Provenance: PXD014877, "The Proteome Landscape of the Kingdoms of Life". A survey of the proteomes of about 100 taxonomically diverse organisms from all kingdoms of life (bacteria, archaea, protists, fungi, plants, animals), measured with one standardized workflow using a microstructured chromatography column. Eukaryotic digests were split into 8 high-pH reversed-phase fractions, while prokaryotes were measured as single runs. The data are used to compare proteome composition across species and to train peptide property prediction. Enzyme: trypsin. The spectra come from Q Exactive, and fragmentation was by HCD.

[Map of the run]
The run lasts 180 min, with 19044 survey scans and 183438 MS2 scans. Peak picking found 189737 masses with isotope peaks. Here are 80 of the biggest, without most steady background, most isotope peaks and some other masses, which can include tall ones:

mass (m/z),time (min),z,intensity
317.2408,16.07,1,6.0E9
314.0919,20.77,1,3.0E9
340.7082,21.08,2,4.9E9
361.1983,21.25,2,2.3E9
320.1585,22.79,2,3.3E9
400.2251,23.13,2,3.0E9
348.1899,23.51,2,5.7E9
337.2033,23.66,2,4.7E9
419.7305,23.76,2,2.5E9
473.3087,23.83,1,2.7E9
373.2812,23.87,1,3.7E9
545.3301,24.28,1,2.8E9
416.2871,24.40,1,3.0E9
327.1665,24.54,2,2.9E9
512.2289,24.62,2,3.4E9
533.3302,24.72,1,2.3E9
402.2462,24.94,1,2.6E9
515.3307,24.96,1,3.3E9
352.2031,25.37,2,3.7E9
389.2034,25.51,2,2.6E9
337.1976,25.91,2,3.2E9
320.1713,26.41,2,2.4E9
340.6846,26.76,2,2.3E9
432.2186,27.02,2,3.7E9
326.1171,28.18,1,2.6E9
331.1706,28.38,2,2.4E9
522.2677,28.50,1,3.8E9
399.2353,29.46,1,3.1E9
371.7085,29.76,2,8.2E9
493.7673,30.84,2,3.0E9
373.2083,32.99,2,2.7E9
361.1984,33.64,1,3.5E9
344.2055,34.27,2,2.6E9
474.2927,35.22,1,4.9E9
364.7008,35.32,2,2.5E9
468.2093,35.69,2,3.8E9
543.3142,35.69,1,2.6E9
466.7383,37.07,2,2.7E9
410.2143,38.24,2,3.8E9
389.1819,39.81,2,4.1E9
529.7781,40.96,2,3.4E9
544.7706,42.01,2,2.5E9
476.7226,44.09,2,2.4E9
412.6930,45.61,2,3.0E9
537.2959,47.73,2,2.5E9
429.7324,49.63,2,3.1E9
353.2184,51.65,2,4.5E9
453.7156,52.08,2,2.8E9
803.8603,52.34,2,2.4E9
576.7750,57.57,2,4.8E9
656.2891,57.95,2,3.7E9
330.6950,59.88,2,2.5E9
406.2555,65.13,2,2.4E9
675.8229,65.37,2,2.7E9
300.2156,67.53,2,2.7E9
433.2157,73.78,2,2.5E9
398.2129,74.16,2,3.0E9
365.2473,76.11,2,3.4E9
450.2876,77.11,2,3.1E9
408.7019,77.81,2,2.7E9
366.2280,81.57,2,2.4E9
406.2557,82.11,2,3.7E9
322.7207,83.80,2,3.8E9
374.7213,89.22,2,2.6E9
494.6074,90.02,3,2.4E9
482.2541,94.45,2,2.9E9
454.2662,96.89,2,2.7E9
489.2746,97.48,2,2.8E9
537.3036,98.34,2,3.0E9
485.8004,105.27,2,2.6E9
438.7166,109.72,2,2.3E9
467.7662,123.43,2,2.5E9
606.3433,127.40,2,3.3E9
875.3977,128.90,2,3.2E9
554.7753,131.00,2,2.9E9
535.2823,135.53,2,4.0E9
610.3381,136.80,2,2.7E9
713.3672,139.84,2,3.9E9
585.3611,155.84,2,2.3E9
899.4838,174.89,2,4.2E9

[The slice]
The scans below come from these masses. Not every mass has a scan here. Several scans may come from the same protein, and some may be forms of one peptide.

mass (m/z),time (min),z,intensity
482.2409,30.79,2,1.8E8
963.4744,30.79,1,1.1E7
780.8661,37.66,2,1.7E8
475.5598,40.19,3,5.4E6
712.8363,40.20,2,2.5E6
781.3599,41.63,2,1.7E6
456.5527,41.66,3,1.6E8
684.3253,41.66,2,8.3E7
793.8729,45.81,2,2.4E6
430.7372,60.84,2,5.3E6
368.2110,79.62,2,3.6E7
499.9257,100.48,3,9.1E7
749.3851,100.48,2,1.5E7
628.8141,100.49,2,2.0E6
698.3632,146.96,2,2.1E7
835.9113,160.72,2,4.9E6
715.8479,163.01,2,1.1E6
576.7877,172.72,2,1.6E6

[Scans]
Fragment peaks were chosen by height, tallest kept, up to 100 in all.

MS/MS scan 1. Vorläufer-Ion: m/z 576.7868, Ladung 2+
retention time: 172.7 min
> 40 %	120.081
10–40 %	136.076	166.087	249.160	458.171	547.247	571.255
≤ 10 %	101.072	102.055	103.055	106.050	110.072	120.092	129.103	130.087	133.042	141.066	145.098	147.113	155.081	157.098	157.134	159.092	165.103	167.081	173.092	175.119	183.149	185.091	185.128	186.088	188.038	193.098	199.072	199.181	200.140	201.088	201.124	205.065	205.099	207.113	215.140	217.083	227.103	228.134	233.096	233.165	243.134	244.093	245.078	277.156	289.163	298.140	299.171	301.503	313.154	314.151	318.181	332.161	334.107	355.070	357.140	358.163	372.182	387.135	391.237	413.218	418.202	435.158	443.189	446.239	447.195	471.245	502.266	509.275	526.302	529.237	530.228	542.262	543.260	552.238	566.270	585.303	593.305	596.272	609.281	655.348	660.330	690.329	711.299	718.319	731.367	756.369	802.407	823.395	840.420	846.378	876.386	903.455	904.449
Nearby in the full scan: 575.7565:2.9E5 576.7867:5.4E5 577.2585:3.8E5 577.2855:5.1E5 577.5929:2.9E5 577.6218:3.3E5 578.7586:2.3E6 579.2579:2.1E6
Fragment ions: 166.087 [y1 +F] | 313.154 [y2 +F] | 186.088 [b2 +AN] | 299.171 [b3 +I] | 413.218 [b4 +N] | 526.302 [b5 +I] | 655.348 [b6 +E] | 840.420 [b8 +NA] | 509.275 [b5-NH3] | 823.395 [b8-NH3] | 102.055 [immonium E] | 120.081 [immonium F]
Putative peptide: ANINIENAFF [probable]
Source protein: Ras-related protein Rab-8A (RAB8A, Q5F470)

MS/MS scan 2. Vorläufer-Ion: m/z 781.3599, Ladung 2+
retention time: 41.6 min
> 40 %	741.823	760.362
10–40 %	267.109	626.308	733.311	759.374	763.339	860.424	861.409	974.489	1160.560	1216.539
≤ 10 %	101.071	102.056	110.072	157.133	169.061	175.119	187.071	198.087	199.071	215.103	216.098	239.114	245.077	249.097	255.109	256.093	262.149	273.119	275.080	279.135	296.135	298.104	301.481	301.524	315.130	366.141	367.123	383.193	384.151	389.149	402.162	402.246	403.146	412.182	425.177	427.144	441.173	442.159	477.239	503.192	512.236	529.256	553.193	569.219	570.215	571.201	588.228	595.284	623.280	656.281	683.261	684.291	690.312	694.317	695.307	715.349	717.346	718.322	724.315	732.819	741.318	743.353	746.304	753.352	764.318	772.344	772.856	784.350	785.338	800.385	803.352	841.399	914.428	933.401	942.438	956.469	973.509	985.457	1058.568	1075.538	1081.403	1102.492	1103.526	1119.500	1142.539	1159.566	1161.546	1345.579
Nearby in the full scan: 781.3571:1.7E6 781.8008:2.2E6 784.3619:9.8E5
Fragment ions: 175.119 [y1 +R] | 262.149 [y2 +S] | 477.239 [y4 +SQ] | 760.362 [y7 +PAN[Deamidated]] | 861.409 [y8 +T] | 974.489 [y9 +L] | 1103.526 [y10 +E] | 1160.560 [y11 +G] | 187.071 [b2 +EG] | 402.162 [b4 +SQ] | 588.228 [b6 +GE] | 956.469 [y9-H2O] | 1142.539 [y11-H2O] | 169.061 [b2-H2O] | 256.093 [b3-H2O] | 384.151 [b4-H2O] | 441.173 [b5-H2O] | 442.159 [b5-NH3] | 570.215 [b6-H2O] | 571.201 [b6-NH3] | 684.291 [b7-NH3] | 784.350 [b8-H2O] | 785.338 [b8-NH3] | 102.056 [a1] | 772.344 [prec-H2O 2+] | 772.856 [prec-NH3 2+] | 255.109 [internal GSQ-H2O] | 273.119 [internal GSQ] | 315.130 [internal QGE] | 101.071 [immonium Q]
Putative peptide: EGSQGELTPAN[Deamidated]SQSR [probable]
Source protein: COP9 signalosome complex subunit 1 (RCJMB04_4m4, Q5ZLU7)

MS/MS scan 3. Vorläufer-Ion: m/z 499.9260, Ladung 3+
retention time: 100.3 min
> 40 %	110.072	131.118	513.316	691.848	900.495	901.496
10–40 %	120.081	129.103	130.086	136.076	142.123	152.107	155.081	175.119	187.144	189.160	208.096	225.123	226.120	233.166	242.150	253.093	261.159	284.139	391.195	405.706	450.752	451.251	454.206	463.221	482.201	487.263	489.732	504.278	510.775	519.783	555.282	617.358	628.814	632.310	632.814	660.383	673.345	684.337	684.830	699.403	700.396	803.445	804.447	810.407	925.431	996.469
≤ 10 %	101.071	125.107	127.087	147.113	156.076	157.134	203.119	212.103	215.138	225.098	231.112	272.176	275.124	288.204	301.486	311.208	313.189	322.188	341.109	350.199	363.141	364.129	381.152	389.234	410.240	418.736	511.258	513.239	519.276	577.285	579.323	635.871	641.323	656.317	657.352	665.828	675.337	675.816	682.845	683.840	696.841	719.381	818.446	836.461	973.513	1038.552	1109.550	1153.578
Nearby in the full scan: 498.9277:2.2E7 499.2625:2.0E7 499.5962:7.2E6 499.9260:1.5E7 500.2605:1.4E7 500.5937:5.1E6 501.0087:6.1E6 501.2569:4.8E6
Fragment ions: 175.119 [y1 +R] | 288.204 [y2 +L] | 513.316 [y4 +PQ] | 673.345 [y5 +C[Carbamidomethyl]] | 810.407 [y6 +H] | 405.706 [y6 2+] | 925.431 [y7 +D] | 463.221 [y7 2+] | 996.469 [y8 +A] | 1109.550 [y9 +I] | 555.282 [y9 2+] | 628.814 [y10 2+ +F] | 242.150 [b2 +LQ] | 656.317 [y5-NH3] | 489.732 [y8-H2O 2+] | 683.840 [y11-H2O 2+] | 684.337 [y11-NH3 2+] | 225.123 [b2-NH3] | 101.071 [immonium Q] | 110.072 [immonium H] | 120.081 [immonium F]
Putative peptide: LQFIADHC[Carbamidomethyl]PQLR [confident]
Source protein: COP9 signalosome complex subunit 1 (RCJMB04_4m4, Q5ZLU7)
Apparently also in the isolation window: LTQDHPWLLSER (3+, m/z 498.93): 215.138 [b2] | 391.195 [y3] | 504.278 [y4] | 617.358 [y5] | 803.445 [y6] | 900.495 [y7]

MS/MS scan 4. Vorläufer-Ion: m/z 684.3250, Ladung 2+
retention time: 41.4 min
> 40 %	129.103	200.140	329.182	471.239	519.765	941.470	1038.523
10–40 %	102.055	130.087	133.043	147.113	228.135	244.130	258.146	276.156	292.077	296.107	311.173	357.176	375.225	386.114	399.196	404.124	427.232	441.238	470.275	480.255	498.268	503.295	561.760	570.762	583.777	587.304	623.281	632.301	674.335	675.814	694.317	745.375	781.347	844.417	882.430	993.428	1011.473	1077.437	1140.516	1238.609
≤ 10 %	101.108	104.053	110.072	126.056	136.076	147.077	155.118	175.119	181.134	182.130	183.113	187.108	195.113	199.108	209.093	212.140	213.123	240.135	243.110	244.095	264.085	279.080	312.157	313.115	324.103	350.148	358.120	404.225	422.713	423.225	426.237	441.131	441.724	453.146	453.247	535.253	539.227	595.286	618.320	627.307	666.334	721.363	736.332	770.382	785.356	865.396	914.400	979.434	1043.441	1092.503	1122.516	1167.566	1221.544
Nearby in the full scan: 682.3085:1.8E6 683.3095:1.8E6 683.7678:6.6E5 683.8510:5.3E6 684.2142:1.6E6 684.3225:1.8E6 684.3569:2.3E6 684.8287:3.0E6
Fragment ions: 147.113 [y1 +K] | 276.156 [y2 +E] | 375.225 [y3 +V] | 587.304 [y5 +PD] | 674.335 [y6 +S] | 745.375 [y7 +A] | 882.430 [y8 +H] | 441.724 [y8 2+] | 1011.473 [y9 +E] | 1140.516 [y10 +E] | 570.762 [y10 2+] | 627.307 [y11 2+ +I] | 228.135 [b2 +NI] | 357.176 [b3 +E] | 623.281 [b5 +EH] | 694.317 [b6 +A] | 781.347 [b7 +S] | 993.428 [b9 +PD] | 1092.503 [b10 +V] | 1221.544 [b11 +E] | 129.103 [y1-H2O] | 130.087 [y1-NH3] | 258.146 [y2-H2O] | 865.396 [y8-NH3] | 1122.516 [y10-H2O] | 561.760 [y10-H2O 2+] | 200.140 [a2] | 329.182 [a3] | 595.286 [a5] | 675.814 [prec-NH3 2+] | 312.157 [internal PDV] | 101.108 [immonium K] | 102.055 [immonium E] | 110.072 [immonium H]
Putative peptide: NIEEHASPDVEK [confident]
Source protein: Ras-related protein Rab-8A (RAB8A, Q5F470)

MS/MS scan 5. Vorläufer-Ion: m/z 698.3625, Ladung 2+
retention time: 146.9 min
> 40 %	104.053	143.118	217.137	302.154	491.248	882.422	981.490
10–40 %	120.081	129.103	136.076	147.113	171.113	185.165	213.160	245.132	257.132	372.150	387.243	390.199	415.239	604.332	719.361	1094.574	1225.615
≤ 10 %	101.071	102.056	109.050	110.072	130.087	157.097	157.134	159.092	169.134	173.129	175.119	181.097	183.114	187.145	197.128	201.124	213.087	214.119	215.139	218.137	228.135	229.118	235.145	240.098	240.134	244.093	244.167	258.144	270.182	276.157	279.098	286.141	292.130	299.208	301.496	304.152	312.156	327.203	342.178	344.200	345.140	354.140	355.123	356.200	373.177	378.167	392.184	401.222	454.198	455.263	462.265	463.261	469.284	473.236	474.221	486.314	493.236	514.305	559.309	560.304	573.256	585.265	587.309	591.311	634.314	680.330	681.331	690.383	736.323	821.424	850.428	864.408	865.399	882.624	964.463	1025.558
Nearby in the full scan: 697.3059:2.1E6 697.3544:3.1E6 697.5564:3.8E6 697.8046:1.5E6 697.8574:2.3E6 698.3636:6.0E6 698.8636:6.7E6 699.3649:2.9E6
Fragment ions: 147.113 [y1 +K] | 276.157 [y2 +E] | 390.199 [y3 +N] | 491.248 [y4 +T] | 604.332 [y5 +I] | 719.361 [y6 +D] | 882.422 [y7 +Y] | 981.490 [y8 +V] | 1094.574 [y9 +L] | 1225.615 [y10 +M] | 171.113 [b2 +GI] | 302.154 [b3 +M] | 415.239 [b4 +L] | 514.305 [b5 +V] | 129.103 [y1-H2O] | 130.087 [y1-NH3] | 258.144 [y2-H2O] | 373.177 [y3-NH3] | 473.236 [y4-H2O] | 474.221 [y4-NH3] | 587.309 [y5-NH3] | 864.408 [y7-H2O] | 865.399 [y7-NH3] | 964.463 [y8-NH3] | 143.118 [a2] | 387.243 [a4] | 486.314 [a5] | 185.165 [internal LV-CO] | 187.145 [internal IT-CO] | 197.128 [internal IT-H2O] | 201.124 [internal DI-CO] | 213.160 [internal LV] | 215.139 [internal IT] | 217.137 [internal IM-CO] | 229.118 [internal DI] | 244.093 [internal NE] | 245.132 [internal IM] | 279.098 [internal YD] | 344.200 [internal MLV] | 345.140 [internal TNE] | 378.167 [internal VYD] | 392.184 [internal YDI] | 102.056 [immonium E] | 104.053 [immonium M] | 136.076 [immonium Y]
Putative peptide: GIMLVYDITNEK [confident]
Source protein: Ras-related protein Rab-8A (RAB8A, Q5F470) (or a close relative)

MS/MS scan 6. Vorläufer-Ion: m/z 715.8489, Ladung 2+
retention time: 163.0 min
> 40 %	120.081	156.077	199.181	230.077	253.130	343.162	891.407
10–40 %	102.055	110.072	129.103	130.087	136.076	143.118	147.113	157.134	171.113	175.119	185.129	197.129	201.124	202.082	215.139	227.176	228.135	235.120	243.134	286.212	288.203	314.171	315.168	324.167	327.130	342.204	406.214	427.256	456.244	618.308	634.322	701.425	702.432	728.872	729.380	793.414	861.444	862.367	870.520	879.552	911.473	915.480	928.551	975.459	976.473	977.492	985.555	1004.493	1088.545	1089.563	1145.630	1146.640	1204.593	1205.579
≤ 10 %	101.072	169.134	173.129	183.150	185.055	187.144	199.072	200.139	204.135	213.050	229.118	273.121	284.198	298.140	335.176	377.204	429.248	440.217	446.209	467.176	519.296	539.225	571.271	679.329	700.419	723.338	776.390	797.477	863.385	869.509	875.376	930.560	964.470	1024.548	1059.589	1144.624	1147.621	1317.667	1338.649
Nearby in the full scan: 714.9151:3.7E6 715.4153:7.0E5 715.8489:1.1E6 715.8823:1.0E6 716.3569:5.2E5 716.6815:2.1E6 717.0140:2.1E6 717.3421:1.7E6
Fragment ions: 156.077 [y1 +H] | 253.130 [y2 +P] | 324.167 [y3 +A] | 975.459 [y8] | 1088.545 [y9 +L] | 230.077 [b2 +DN] | 343.162 [b3 +L] | 456.244 [b4 +L] | 235.120 [y2-H2O] | 1024.548 [y9-CH4SO] | 213.050 [b2-NH3] | 202.082 [a2] | 315.168 [a3] | 342.204 [internal LLD] | 110.072 [immonium H] | 136.076 [immonium Y]
Putative peptide: DNLLLDM[Oxidation]YLAPH [probable]
Source protein: COP9 signalosome complex subunit 1 (RCJMB04_4m4, Q5ZLU7)

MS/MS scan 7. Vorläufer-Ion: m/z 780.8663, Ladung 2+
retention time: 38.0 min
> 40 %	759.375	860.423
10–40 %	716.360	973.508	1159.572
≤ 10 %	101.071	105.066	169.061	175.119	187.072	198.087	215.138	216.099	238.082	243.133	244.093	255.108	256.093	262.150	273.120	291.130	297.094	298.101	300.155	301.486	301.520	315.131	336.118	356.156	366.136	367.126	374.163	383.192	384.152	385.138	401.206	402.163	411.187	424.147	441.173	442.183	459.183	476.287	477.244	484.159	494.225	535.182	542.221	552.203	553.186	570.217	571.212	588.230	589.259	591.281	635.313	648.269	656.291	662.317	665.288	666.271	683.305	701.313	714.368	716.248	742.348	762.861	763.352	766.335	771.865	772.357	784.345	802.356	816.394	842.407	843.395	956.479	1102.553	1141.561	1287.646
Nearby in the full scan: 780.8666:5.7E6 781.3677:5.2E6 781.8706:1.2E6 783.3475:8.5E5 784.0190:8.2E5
Against scan 2, the neutral mass is about 0.99 Da lighter. Shared peaks include scan 2's b2, b4, b6, y1, y2 and y4. Moved by the same mass: that scan's y7 to 759.375, y8 to 860.423, y9 to 973.508, y10 to 1102.553, y11 to 1159.572.
Fragment ions: 175.119 [y1 +R] | 262.150 [y2 +S] | 477.244 [y4 +SQ] | 591.281 [y5 +N] | 662.317 [y6 +A] | 759.375 [y7 +P] | 860.423 [y8 +T] | 973.508 [y9 +L] | 1102.553 [y10 +E] | 1159.572 [y11 +G] | 1287.646 [y12 +Q] | 187.072 [b2 +EG] | 402.163 [b4 +SQ] | 459.183 [b5 +G] | 588.230 [b6 +E] | 701.313 [b7 +L] | 802.356 [b8 +T] | 742.348 [y7-NH3] | 842.407 [y8-H2O] | 843.395 [y8-NH3] | 956.479 [y9-NH3] | 1141.561 [y11-H2O] | 635.313 [y12-H2O 2+] | 169.061 [b2-H2O] | 256.093 [b3-H2O] | 384.152 [b4-H2O] | 385.138 [b4-NH3] | 441.173 [b5-H2O] | 570.217 [b6-H2O] | 683.305 [b7-H2O] | 784.345 [b8-H2O] | 771.865 [prec-H2O 2+] | 772.357 [prec-NH3 2+] | 198.087 [internal SQ-H2O] | 215.138 [internal LT] | 216.099 [internal SQ] | 243.133 [internal EL] | 255.108 [internal GSQ-H2O] | 273.120 [internal GSQ] | 300.155 [internal GEL] | 315.131 [internal QGE] | 401.206 [internal GELT] | 101.071 [immonium Q]
Putative peptide: EGSQGELTPANSQSR [confident]
Source protein: COP9 signalosome complex subunit 1 (RCJMB04_4m4, Q5ZLU7)

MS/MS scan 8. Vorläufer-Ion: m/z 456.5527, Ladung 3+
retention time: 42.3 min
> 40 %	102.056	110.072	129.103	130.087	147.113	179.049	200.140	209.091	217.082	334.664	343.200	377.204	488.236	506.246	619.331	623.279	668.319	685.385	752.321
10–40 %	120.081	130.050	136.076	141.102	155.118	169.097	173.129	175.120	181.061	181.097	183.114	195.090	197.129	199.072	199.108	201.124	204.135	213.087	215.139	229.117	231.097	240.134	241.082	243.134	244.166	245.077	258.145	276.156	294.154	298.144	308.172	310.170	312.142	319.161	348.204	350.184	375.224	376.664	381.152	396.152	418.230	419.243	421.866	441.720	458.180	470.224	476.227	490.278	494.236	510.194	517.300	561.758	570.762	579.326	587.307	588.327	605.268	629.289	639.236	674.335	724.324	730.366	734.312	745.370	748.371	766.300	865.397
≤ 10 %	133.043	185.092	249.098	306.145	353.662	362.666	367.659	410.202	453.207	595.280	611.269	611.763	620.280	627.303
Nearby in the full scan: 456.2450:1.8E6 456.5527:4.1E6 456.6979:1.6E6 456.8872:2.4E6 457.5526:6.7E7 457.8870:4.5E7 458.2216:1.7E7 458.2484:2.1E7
The same neutral mass as scan 4, at another charge. The peaks in common include that scan's y2, y3, y5, y6, y7, y8 2+, y10 2+ and y11 2+.
Fragment ions: 147.113 [y1 +K] | 276.156 [y2 +E] | 375.224 [y3 +V] | 587.307 [y5 +PD] | 294.154 [y5 2+] | 674.335 [y6 +S] | 745.370 [y7 +A] | 441.720 [y8 2+ +H] | 506.246 [y9 2+ +E] | 570.762 [y10 2+ +E] | 627.303 [y11 2+ +I] | 623.279 [b5] | 312.142 [b5 2+] | 611.269 [b11 2+] | 129.103 [y1-H2O] | 130.087 [y1-NH3] | 258.145 [y2-H2O] | 865.397 [y8-NH3] | 561.758 [y10-H2O 2+] | 605.268 [b5-H2O] | 200.140 [a2] | 595.280 [a5] | 396.152 [internal EEH] | 102.056 [immonium E] | 110.072 [immonium H]
Putative peptide: NIEEHASPDVEK [confident]
Source protein: Ras-related protein Rab-8A (RAB8A, Q5F470)
Apparently also in the isolation window: LGHGEEELETEK (3+, m/z 457.55): 308.172 [b3] | 377.204 [y3] | 494.236 [b5] | 619.331 [y5] | 748.371 [y6] | 752.321 [b7]

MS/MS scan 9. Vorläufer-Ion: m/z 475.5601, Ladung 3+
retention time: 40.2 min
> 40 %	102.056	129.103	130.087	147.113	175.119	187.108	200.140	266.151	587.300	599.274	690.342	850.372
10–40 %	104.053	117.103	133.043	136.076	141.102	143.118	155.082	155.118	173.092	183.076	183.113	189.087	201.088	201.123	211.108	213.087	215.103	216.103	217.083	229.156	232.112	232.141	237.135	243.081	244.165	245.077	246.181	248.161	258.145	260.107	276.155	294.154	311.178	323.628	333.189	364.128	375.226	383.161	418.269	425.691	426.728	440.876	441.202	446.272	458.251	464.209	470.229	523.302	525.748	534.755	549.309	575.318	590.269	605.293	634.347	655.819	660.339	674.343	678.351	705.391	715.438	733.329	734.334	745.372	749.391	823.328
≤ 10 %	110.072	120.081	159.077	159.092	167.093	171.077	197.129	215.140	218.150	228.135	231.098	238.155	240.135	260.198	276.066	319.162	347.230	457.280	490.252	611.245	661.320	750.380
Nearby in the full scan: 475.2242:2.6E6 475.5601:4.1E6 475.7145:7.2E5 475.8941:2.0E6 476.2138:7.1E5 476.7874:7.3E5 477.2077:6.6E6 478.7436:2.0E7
Against scan 8, this peptide measures about 57.02 Da heavier. Shared peaks include scan 8's y1, y2, y3, y5, y5 2+, y6 and y7. Moved by the same mass, divided by the ion's charge: scan 8's y8 2+ to 470.229, y9 2+ to 534.755, y10 2+ to 599.274, y11 2+ to 655.819.
Fragment ions: 147.113 [y1 +K] | 276.155 [y2 +E] | 375.226 [y3 +V] | 490.252 [y4 +D] | 587.300 [y5 +P] | 294.154 [y5 2+] | 674.343 [y6 +S] | 745.372 [y7 +A] | 470.229 [y8 2+ +H[Carbamidomethyl]] | 534.755 [y9 2+ +E] | 599.274 [y10 2+ +E] | 655.819 [y11 2+ +I] | 228.135 [b2 +NI] | 129.103 [y1-H2O] | 130.087 [y1-NH3] | 258.145 [y2-H2O] | 525.748 [y9-H2O 2+] | 590.269 [y10-H2O 2+] | 211.108 [b2-NH3] | 733.329 [b6-H2O] | 200.140 [a2] | 441.202 [internal PDVE] | 102.056 [immonium E] | 110.072 [immonium H]
Putative peptide: NIEEH[Carbamidomethyl]ASPDVEK [probable]
Source protein: Ras-related protein Rab-8A (RAB8A, Q5F470)

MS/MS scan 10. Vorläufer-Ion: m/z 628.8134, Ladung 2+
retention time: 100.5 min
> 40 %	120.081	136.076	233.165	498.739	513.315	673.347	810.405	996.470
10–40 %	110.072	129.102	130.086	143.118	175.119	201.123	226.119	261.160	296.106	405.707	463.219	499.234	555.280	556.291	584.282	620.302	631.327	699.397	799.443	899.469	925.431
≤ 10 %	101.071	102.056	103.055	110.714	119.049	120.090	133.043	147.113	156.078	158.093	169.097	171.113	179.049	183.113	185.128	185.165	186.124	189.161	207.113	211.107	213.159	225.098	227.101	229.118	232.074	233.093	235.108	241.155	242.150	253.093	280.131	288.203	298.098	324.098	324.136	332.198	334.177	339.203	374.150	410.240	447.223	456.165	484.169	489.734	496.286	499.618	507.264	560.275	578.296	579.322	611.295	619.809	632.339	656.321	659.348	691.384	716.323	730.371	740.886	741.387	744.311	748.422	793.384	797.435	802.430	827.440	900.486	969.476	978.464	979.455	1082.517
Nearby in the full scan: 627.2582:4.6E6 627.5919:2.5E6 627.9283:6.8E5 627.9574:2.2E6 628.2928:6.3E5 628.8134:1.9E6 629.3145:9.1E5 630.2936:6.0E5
Compared with scan 3, this peptide measures about 241.14 Da lighter. The two peak together, so the shorter may have broken off the longer in the ion source. The peaks in common include scan 3's y4, y5, y6, y6 2+, y7, y7 2+, y8 and y9 2+.
Fragment ions: 175.119 [y1 +R] | 288.203 [y2 +L] | 513.315 [y4 +PQ] | 673.347 [y5 +C[Carbamidomethyl]] | 810.405 [y6 +H] | 405.707 [y6 2+] | 925.431 [y7 +D] | 463.219 [y7 2+] | 996.470 [y8 +A] | 498.739 [y8 2+] | 555.280 [y9 2+ +I] | 261.160 [b2 +FI] | 332.198 [b3 +A] | 447.223 [b4 +D] | 584.282 [b5 +H] | 744.311 [b6 +C[Carbamidomethyl]] | 1082.517 [b9 +PQL] | 158.093 [y1-NH3] | 496.286 [y4-NH3] | 656.321 [y5-NH3] | 793.384 [y6-NH3] | 978.464 [y8-H2O] | 489.734 [y8-H2O 2+] | 233.165 [a2] | 556.291 [a5] | 716.323 [a6] | 619.809 [prec-H2O 2+] | 620.302 [prec-NH3 2+] | 185.128 [internal IA] | 225.098 [internal DH-CO] | 226.119 [internal PQ] | 242.150 [internal QL] | 253.093 [internal DH] | 298.098 [internal HC[Carbamidomethyl]] | 339.203 [internal PQL] | 499.234 [internal C[Carbamidomethyl]PQL] | 101.071 [immonium Q] | 110.072 [immonium H] | 120.081 [immonium F] | 133.043 [immonium C(cam)]
Putative peptide: FIADHC[Carbamidomethyl]PQLR [confident]
Source protein: COP9 signalosome complex subunit 1 (RCJMB04_4m4, Q5ZLU7)

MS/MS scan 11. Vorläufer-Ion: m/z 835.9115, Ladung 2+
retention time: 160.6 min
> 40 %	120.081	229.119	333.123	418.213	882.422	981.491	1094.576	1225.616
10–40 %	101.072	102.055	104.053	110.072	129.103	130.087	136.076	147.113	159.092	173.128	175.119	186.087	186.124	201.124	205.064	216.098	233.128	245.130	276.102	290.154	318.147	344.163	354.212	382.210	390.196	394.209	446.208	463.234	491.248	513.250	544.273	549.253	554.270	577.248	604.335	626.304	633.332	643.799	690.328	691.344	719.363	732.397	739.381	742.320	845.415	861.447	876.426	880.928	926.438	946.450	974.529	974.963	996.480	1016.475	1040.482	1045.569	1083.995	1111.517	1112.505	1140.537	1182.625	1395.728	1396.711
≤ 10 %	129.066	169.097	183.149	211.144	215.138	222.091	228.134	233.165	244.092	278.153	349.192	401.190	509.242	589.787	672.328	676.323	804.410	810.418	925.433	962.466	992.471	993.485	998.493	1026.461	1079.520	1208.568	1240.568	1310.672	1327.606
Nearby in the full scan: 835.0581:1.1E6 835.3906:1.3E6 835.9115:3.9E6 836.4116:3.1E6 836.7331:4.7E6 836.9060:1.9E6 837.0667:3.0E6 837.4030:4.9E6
Relative to scan 5, this peptide measures about 275.10 Da heavier. Shared peaks include that scan's y3, y4, y5, y6, y7, y8, y9 and y10. Shifted by that mass: scan 5's b2 to 446.208 (b5 here), b3 to 577.248 (b6 here), b4 to 690.328 (b7 here).
Fragment ions: 147.113 [y1 +K] | 390.196 [y3 +NE] | 491.248 [y4 +T] | 604.335 [y5 +I] | 719.363 [y6 +D] | 882.422 [y7 +Y] | 981.491 [y8 +V] | 1094.576 [y9 +L] | 1225.616 [y10 +M] | 1395.728 [y12 +GI] | 129.066 [b2 +GA] | 276.102 [b3 +M[Oxidation]] | 333.123 [b4 +G] | 446.208 [b5 +I] | 577.248 [b6 +M] | 690.328 [b7 +L] | 129.103 [y1-H2O] | 130.087 [y1-NH3] | 382.210 [b5-CH4SO] | 513.250 [b6-CH4SO] | 672.328 [b7-H2O] | 101.072 [a2] | 418.213 [a5] | 549.253 [a6] | 318.147 [internal M[Oxidation]GI] | 102.055 [immonium E] | 104.053 [immonium M] | 136.076 [immonium Y]
Putative peptide: GAM[Oxidation]GIMLVYDITNEK [confident]
Source protein: Ras-related protein Rab-8A (RAB8A, Q5F470) (or a close relative)

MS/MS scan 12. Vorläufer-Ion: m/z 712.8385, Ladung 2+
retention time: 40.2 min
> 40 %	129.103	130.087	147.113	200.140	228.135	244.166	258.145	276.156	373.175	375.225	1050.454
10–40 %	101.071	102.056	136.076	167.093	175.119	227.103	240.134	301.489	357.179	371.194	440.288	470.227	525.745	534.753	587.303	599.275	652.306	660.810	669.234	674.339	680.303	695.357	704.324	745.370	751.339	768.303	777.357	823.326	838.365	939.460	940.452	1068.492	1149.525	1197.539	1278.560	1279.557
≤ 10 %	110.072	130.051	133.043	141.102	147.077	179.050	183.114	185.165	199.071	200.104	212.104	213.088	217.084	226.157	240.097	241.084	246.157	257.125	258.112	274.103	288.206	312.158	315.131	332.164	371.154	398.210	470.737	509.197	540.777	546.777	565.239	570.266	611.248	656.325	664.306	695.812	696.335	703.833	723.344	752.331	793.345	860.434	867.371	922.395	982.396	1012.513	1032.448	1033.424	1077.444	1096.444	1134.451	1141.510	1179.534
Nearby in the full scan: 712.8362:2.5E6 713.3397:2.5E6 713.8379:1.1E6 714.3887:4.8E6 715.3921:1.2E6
The same neutral mass as scan 9, in a different charge state and at about the same time. Shared peaks include that scan's y2, y3, y5, y6, y7, y8 2+, y9 2+ and y10 2+.
Fragment ions: 147.113 [y1 +K] | 276.156 [y2 +E] | 375.225 [y3 +V] | 587.303 [y5 +PD] | 674.339 [y6 +S] | 745.370 [y7 +A] | 939.460 [y8 +H[Carbamidomethyl]] | 470.227 [y8 2+] | 1068.492 [y9 +E] | 534.753 [y9 2+] | 1197.539 [y10 +E] | 599.275 [y10 2+] | 228.135 [b2 +NI] | 357.179 [b3 +E] | 680.303 [b5 +EH[Carbamidomethyl]] | 751.339 [b6 +A] | 838.365 [b7 +S] | 1050.454 [b9 +PD] | 1149.525 [b10 +V] | 1278.560 [b11 +E] | 129.103 [y1-H2O] | 130.087 [y1-NH3] | 258.145 [y2-H2O] | 656.325 [y6-H2O] | 525.745 [y9-H2O 2+] | 1179.534 [y10-H2O] | 1032.448 [b9-H2O] | 1033.424 [b9-NH3] | 200.140 [a2] | 652.306 [a5] | 723.344 [a6] | 703.833 [prec-H2O 2+] | 704.324 [prec-NH3 2+] | 213.088 [internal PD] | 312.158 [internal PDV] | 102.056 [immonium E] | 110.072 [immonium H] | 1279.557 [b11 M+1]
Putative peptide: NIEEH[Carbamidomethyl]ASPDVEK [likely]
Source protein: Ras-related protein Rab-8A (RAB8A, Q5F470), if the peptide is right

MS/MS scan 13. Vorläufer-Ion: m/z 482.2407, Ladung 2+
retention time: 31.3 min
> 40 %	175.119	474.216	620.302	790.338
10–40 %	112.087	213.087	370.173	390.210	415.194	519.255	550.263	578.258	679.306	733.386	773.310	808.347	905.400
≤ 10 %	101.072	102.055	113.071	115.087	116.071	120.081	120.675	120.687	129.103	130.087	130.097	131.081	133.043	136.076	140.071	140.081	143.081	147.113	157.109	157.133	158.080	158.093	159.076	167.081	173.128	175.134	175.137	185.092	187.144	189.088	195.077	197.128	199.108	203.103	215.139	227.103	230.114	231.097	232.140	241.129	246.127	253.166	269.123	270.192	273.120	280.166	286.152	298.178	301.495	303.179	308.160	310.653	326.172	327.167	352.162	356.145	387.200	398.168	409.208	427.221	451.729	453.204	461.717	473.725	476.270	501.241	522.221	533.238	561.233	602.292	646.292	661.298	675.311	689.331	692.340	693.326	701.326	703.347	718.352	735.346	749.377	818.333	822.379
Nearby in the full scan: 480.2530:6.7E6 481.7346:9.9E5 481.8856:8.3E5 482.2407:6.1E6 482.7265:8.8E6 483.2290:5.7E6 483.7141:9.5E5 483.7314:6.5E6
Fragment ions: 175.119 [y1 +R] | 232.140 [y2 +G] | 303.179 [y3 +A] | 390.210 [y4 +S] | 519.255 [y5 +E] | 620.302 [y6 +T] | 310.653 [y6 2+] | 733.386 [y7 +I] | 231.097 [b2 +ET] | 661.298 [b6] | 157.109 [y1-H2O] | 158.093 [y1-NH3] | 286.152 [y3-NH3] | 501.241 [y5-H2O] | 602.292 [y6-H2O] | 409.208 [y8-NH3 2+] | 213.087 [b2-H2O] | 326.172 [b3-H2O] | 427.221 [b4-H2O] | 102.055 [a1] | 203.103 [a2] | 473.725 [prec-NH3 2+] | 112.087 [immonium R-NH3]
Putative peptide: ETITESAGR [confident]
Source protein: Calcium load-activated calcium channel (tmco1, Q6DGW9, Danio rerio)

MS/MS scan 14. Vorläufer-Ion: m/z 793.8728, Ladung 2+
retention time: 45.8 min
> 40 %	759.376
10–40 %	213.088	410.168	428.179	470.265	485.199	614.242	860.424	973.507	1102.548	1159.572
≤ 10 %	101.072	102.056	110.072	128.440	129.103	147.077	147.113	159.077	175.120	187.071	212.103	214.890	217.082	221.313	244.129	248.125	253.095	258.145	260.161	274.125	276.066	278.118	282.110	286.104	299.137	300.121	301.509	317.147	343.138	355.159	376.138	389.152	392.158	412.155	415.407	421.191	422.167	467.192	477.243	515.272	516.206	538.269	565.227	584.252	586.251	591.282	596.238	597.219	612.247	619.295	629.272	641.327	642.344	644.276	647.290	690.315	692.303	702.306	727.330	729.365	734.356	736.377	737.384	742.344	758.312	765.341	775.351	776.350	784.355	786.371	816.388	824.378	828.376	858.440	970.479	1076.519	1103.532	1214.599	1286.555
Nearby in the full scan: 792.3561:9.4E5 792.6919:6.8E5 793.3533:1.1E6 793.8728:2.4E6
Compared with scan 7, this peptide measures about 26.01 Da heavier. Recurring here: that scan's y1, y4, y5, y7, y8, y9, y10 and y11. Shifted by that mass: scan 7's b2 to 213.088, b4 to 428.179, b5 to 485.199, b6 to 614.242, b7 to 727.330.
Fragment ions: 175.120 [y1 +R] | 477.243 [y4 +SQS] | 591.282 [y5 +N] | 759.376 [y7 +PA] | 860.424 [y8 +T] | 973.507 [y9 +L] | 1102.548 [y10 +E] | 1159.572 [y11 +G] | 213.088 [b2 +[Delta:H(2)C(2)]-EG] | 300.121 [b3 +S] | 428.179 [b4 +Q] | 485.199 [b5 +G] | 614.242 [b6 +E] | 727.330 [b7 +L] | 828.376 [b8 +T] | 742.344 [y7-NH3] | 282.110 [b3-H2O] | 410.168 [b4-H2O] | 467.192 [b5-H2O] | 596.238 [b6-H2O] | 597.219 [b6-NH3] | 586.251 [a6] | 159.077 [internal GE-CO] | 187.071 [internal GE] | 101.072 [immonium Q] | 102.056 [immonium E]
Putative peptide: [Delta:H(2)C(2)]-EGSQGELTPANSQSR [probable]
Source protein: COP9 signalosome complex subunit 1 (RCJMB04_4m4, Q5ZLU7)

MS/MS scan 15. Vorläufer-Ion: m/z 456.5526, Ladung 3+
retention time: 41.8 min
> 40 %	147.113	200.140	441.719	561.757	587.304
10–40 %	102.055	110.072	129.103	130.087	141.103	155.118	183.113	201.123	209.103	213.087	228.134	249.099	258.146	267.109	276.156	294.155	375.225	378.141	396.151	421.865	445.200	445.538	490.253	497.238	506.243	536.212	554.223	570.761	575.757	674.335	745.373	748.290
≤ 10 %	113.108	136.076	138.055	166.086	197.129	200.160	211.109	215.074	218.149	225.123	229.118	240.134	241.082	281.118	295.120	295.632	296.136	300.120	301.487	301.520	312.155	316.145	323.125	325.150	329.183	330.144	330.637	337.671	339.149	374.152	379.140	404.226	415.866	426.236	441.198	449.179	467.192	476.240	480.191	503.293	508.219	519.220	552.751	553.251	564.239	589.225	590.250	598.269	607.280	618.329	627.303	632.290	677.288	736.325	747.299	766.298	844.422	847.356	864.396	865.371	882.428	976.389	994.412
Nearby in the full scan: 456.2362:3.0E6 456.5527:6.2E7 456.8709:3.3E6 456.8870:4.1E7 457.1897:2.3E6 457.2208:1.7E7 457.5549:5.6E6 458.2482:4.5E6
The same precursor as scan 8. The peaks in common include scan 8's y5, y5 2+, y6, y7, y8 2+, y9 2+, y10 2+ and y11 2+.
Fragment ions: 147.113 [y1 +K] | 276.156 [y2 +E] | 375.225 [y3 +V] | 490.253 [y4 +D] | 587.304 [y5 +P] | 294.155 [y5 2+] | 674.335 [y6 +S] | 337.671 [y6 2+] | 745.373 [y7 +A] | 882.428 [y8 +H] | 441.719 [y8 2+] | 506.243 [y9 2+ +E] | 570.761 [y10 2+ +E] | 627.303 [y11 2+ +I] | 228.134 [b2 +NI] | 129.103 [y1-H2O] | 130.087 [y1-NH3] | 258.146 [y2-H2O] | 497.238 [y9-H2O 2+] | 561.757 [y10-H2O 2+] | 211.109 [b2-NH3] | 677.288 [b6-NH3] | 339.149 [b6-NH3 2+] | 200.140 [a2] | 329.183 [a3] | 201.123 [internal VE-CO] | 209.103 [internal HA] | 213.087 [internal PD] | 229.118 [internal VE] | 249.099 [internal EH-H2O] | 267.109 [internal EH] | 296.136 [internal HAS] | 300.120 [internal SPD] | 312.155 [internal PDV] | 378.141 [internal EEH-H2O] | 396.151 [internal EEH] | 441.198 [internal PDVE] | 467.192 [internal EEHA] | 102.055 [immonium E] | 110.072 [immonium H]
Putative peptide: NIEEHASPDVEK [confident]
Source protein: Ras-related protein Rab-8A (RAB8A, Q5F470)

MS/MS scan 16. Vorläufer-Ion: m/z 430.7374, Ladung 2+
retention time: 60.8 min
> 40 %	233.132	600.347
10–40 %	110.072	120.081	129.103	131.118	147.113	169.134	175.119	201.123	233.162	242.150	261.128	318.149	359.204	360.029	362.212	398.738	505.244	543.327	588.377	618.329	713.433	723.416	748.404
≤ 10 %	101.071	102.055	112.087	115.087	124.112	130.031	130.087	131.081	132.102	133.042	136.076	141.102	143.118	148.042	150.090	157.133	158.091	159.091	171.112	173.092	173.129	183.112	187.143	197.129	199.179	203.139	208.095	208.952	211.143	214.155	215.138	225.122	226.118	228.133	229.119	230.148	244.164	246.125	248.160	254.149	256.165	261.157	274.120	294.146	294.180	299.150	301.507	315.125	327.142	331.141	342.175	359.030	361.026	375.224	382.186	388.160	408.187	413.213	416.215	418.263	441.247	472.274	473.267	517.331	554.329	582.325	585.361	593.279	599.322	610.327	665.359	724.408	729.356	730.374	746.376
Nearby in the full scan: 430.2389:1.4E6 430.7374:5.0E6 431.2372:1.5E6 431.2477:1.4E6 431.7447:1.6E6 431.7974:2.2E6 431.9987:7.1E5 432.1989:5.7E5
Fragment ions: 175.119 [y1 +R] | 359.204 [y3 +PS] | 543.327 [y5 +LA] | 600.347 [y6 +G] | 713.433 [y7 +L] | 261.128 [b2 +M[Oxidation]L] | 318.149 [b3 +G] | 599.322 [b6 +LAP] | 158.091 [y1-NH3] | 342.175 [y3-NH3] | 413.213 [y4-NH3] | 197.129 [b2-CH4SO] | 254.149 [b3-CH4SO] | 233.132 [a2] | 398.738 [prec-CH4SO 2+] | 242.150 [internal GLA] | 112.087 [immonium R-NH3]
Putative peptide: M[Oxidation]LGLAPSR [confident]
Source protein: Calcium load-activated calcium channel (tmco1, Q6DGW9, Danio rerio)

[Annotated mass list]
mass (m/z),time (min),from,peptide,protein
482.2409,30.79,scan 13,ETITESAGR,tmco1
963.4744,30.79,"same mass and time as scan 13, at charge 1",ETITESAGR,tmco1
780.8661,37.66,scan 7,EGSQGELTPANSQSR,COP9 signalosome complex subunit 1 (Q5ZLU7)
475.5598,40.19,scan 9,NIEEH[Carbamidomethyl]ASPDVEK,RAB8A
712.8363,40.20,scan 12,NIEEH[Carbamidomethyl]ASPDVEK (uncertain),"RAB8A, if the peptide is right"
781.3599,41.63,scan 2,EGSQGELTPAN[Deamidated]SQSR,COP9 signalosome complex subunit 1 (Q5ZLU7)
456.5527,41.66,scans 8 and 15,NIEEHASPDVEK,RAB8A
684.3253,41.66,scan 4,NIEEHASPDVEK,RAB8A
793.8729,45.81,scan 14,[Delta:H(2)C(2)]-EGSQGELTPANSQSR,COP9 signalosome complex subunit 1 (Q5ZLU7)
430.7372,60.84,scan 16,M[Oxidation]LGLAPSR,tmco1
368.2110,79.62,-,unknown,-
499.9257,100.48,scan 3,LQFIADHC[Carbamidomethyl]PQLR,COP9 signalosome complex subunit 1 (Q5ZLU7)
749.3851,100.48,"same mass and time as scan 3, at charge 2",LQFIADHC[Carbamidomethyl]PQLR,COP9 signalosome complex subunit 1 (Q5ZLU7)
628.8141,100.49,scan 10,FIADHC[Carbamidomethyl]PQLR,COP9 signalosome complex subunit 1 (Q5ZLU7)
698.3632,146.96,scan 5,GIMLVYDITNEK,RAB8A (or a close relative)
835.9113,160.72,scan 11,GAM[Oxidation]GIMLVYDITNEK,RAB8A (or a close relative)
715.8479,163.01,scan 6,DNLLLDM[Oxidation]YLAPH,COP9 signalosome complex subunit 1 (Q5ZLU7)
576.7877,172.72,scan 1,ANINIENAFF,RAB8A

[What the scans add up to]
- Scans 1, 4, 5, 8, 9, 11 and 15: 4 peptides of Ras-related protein Rab-8A (RAB8A, Q5F470). These scans cover residues 80-94, 105-116 and 154-163 of its 207 residues. 2 of the peptides could also come from a close relative. Scan 12 may belong here too.
- Scans 2, 3, 6, 7, 10 and 14: 4 peptides of COP9 signalosome complex subunit 1 (RCJMB04_4m4, Q5ZLU7). These scans cover residues 60-71, 346-357 and 468-482 of its 487 residues.
- Scans 13 and 16: 2 peptides of Calcium load-activated calcium channel (tmco1, Q6DGW9, Danio rerio). These scans cover residues 55-63 and 161-168 of its 188 residues.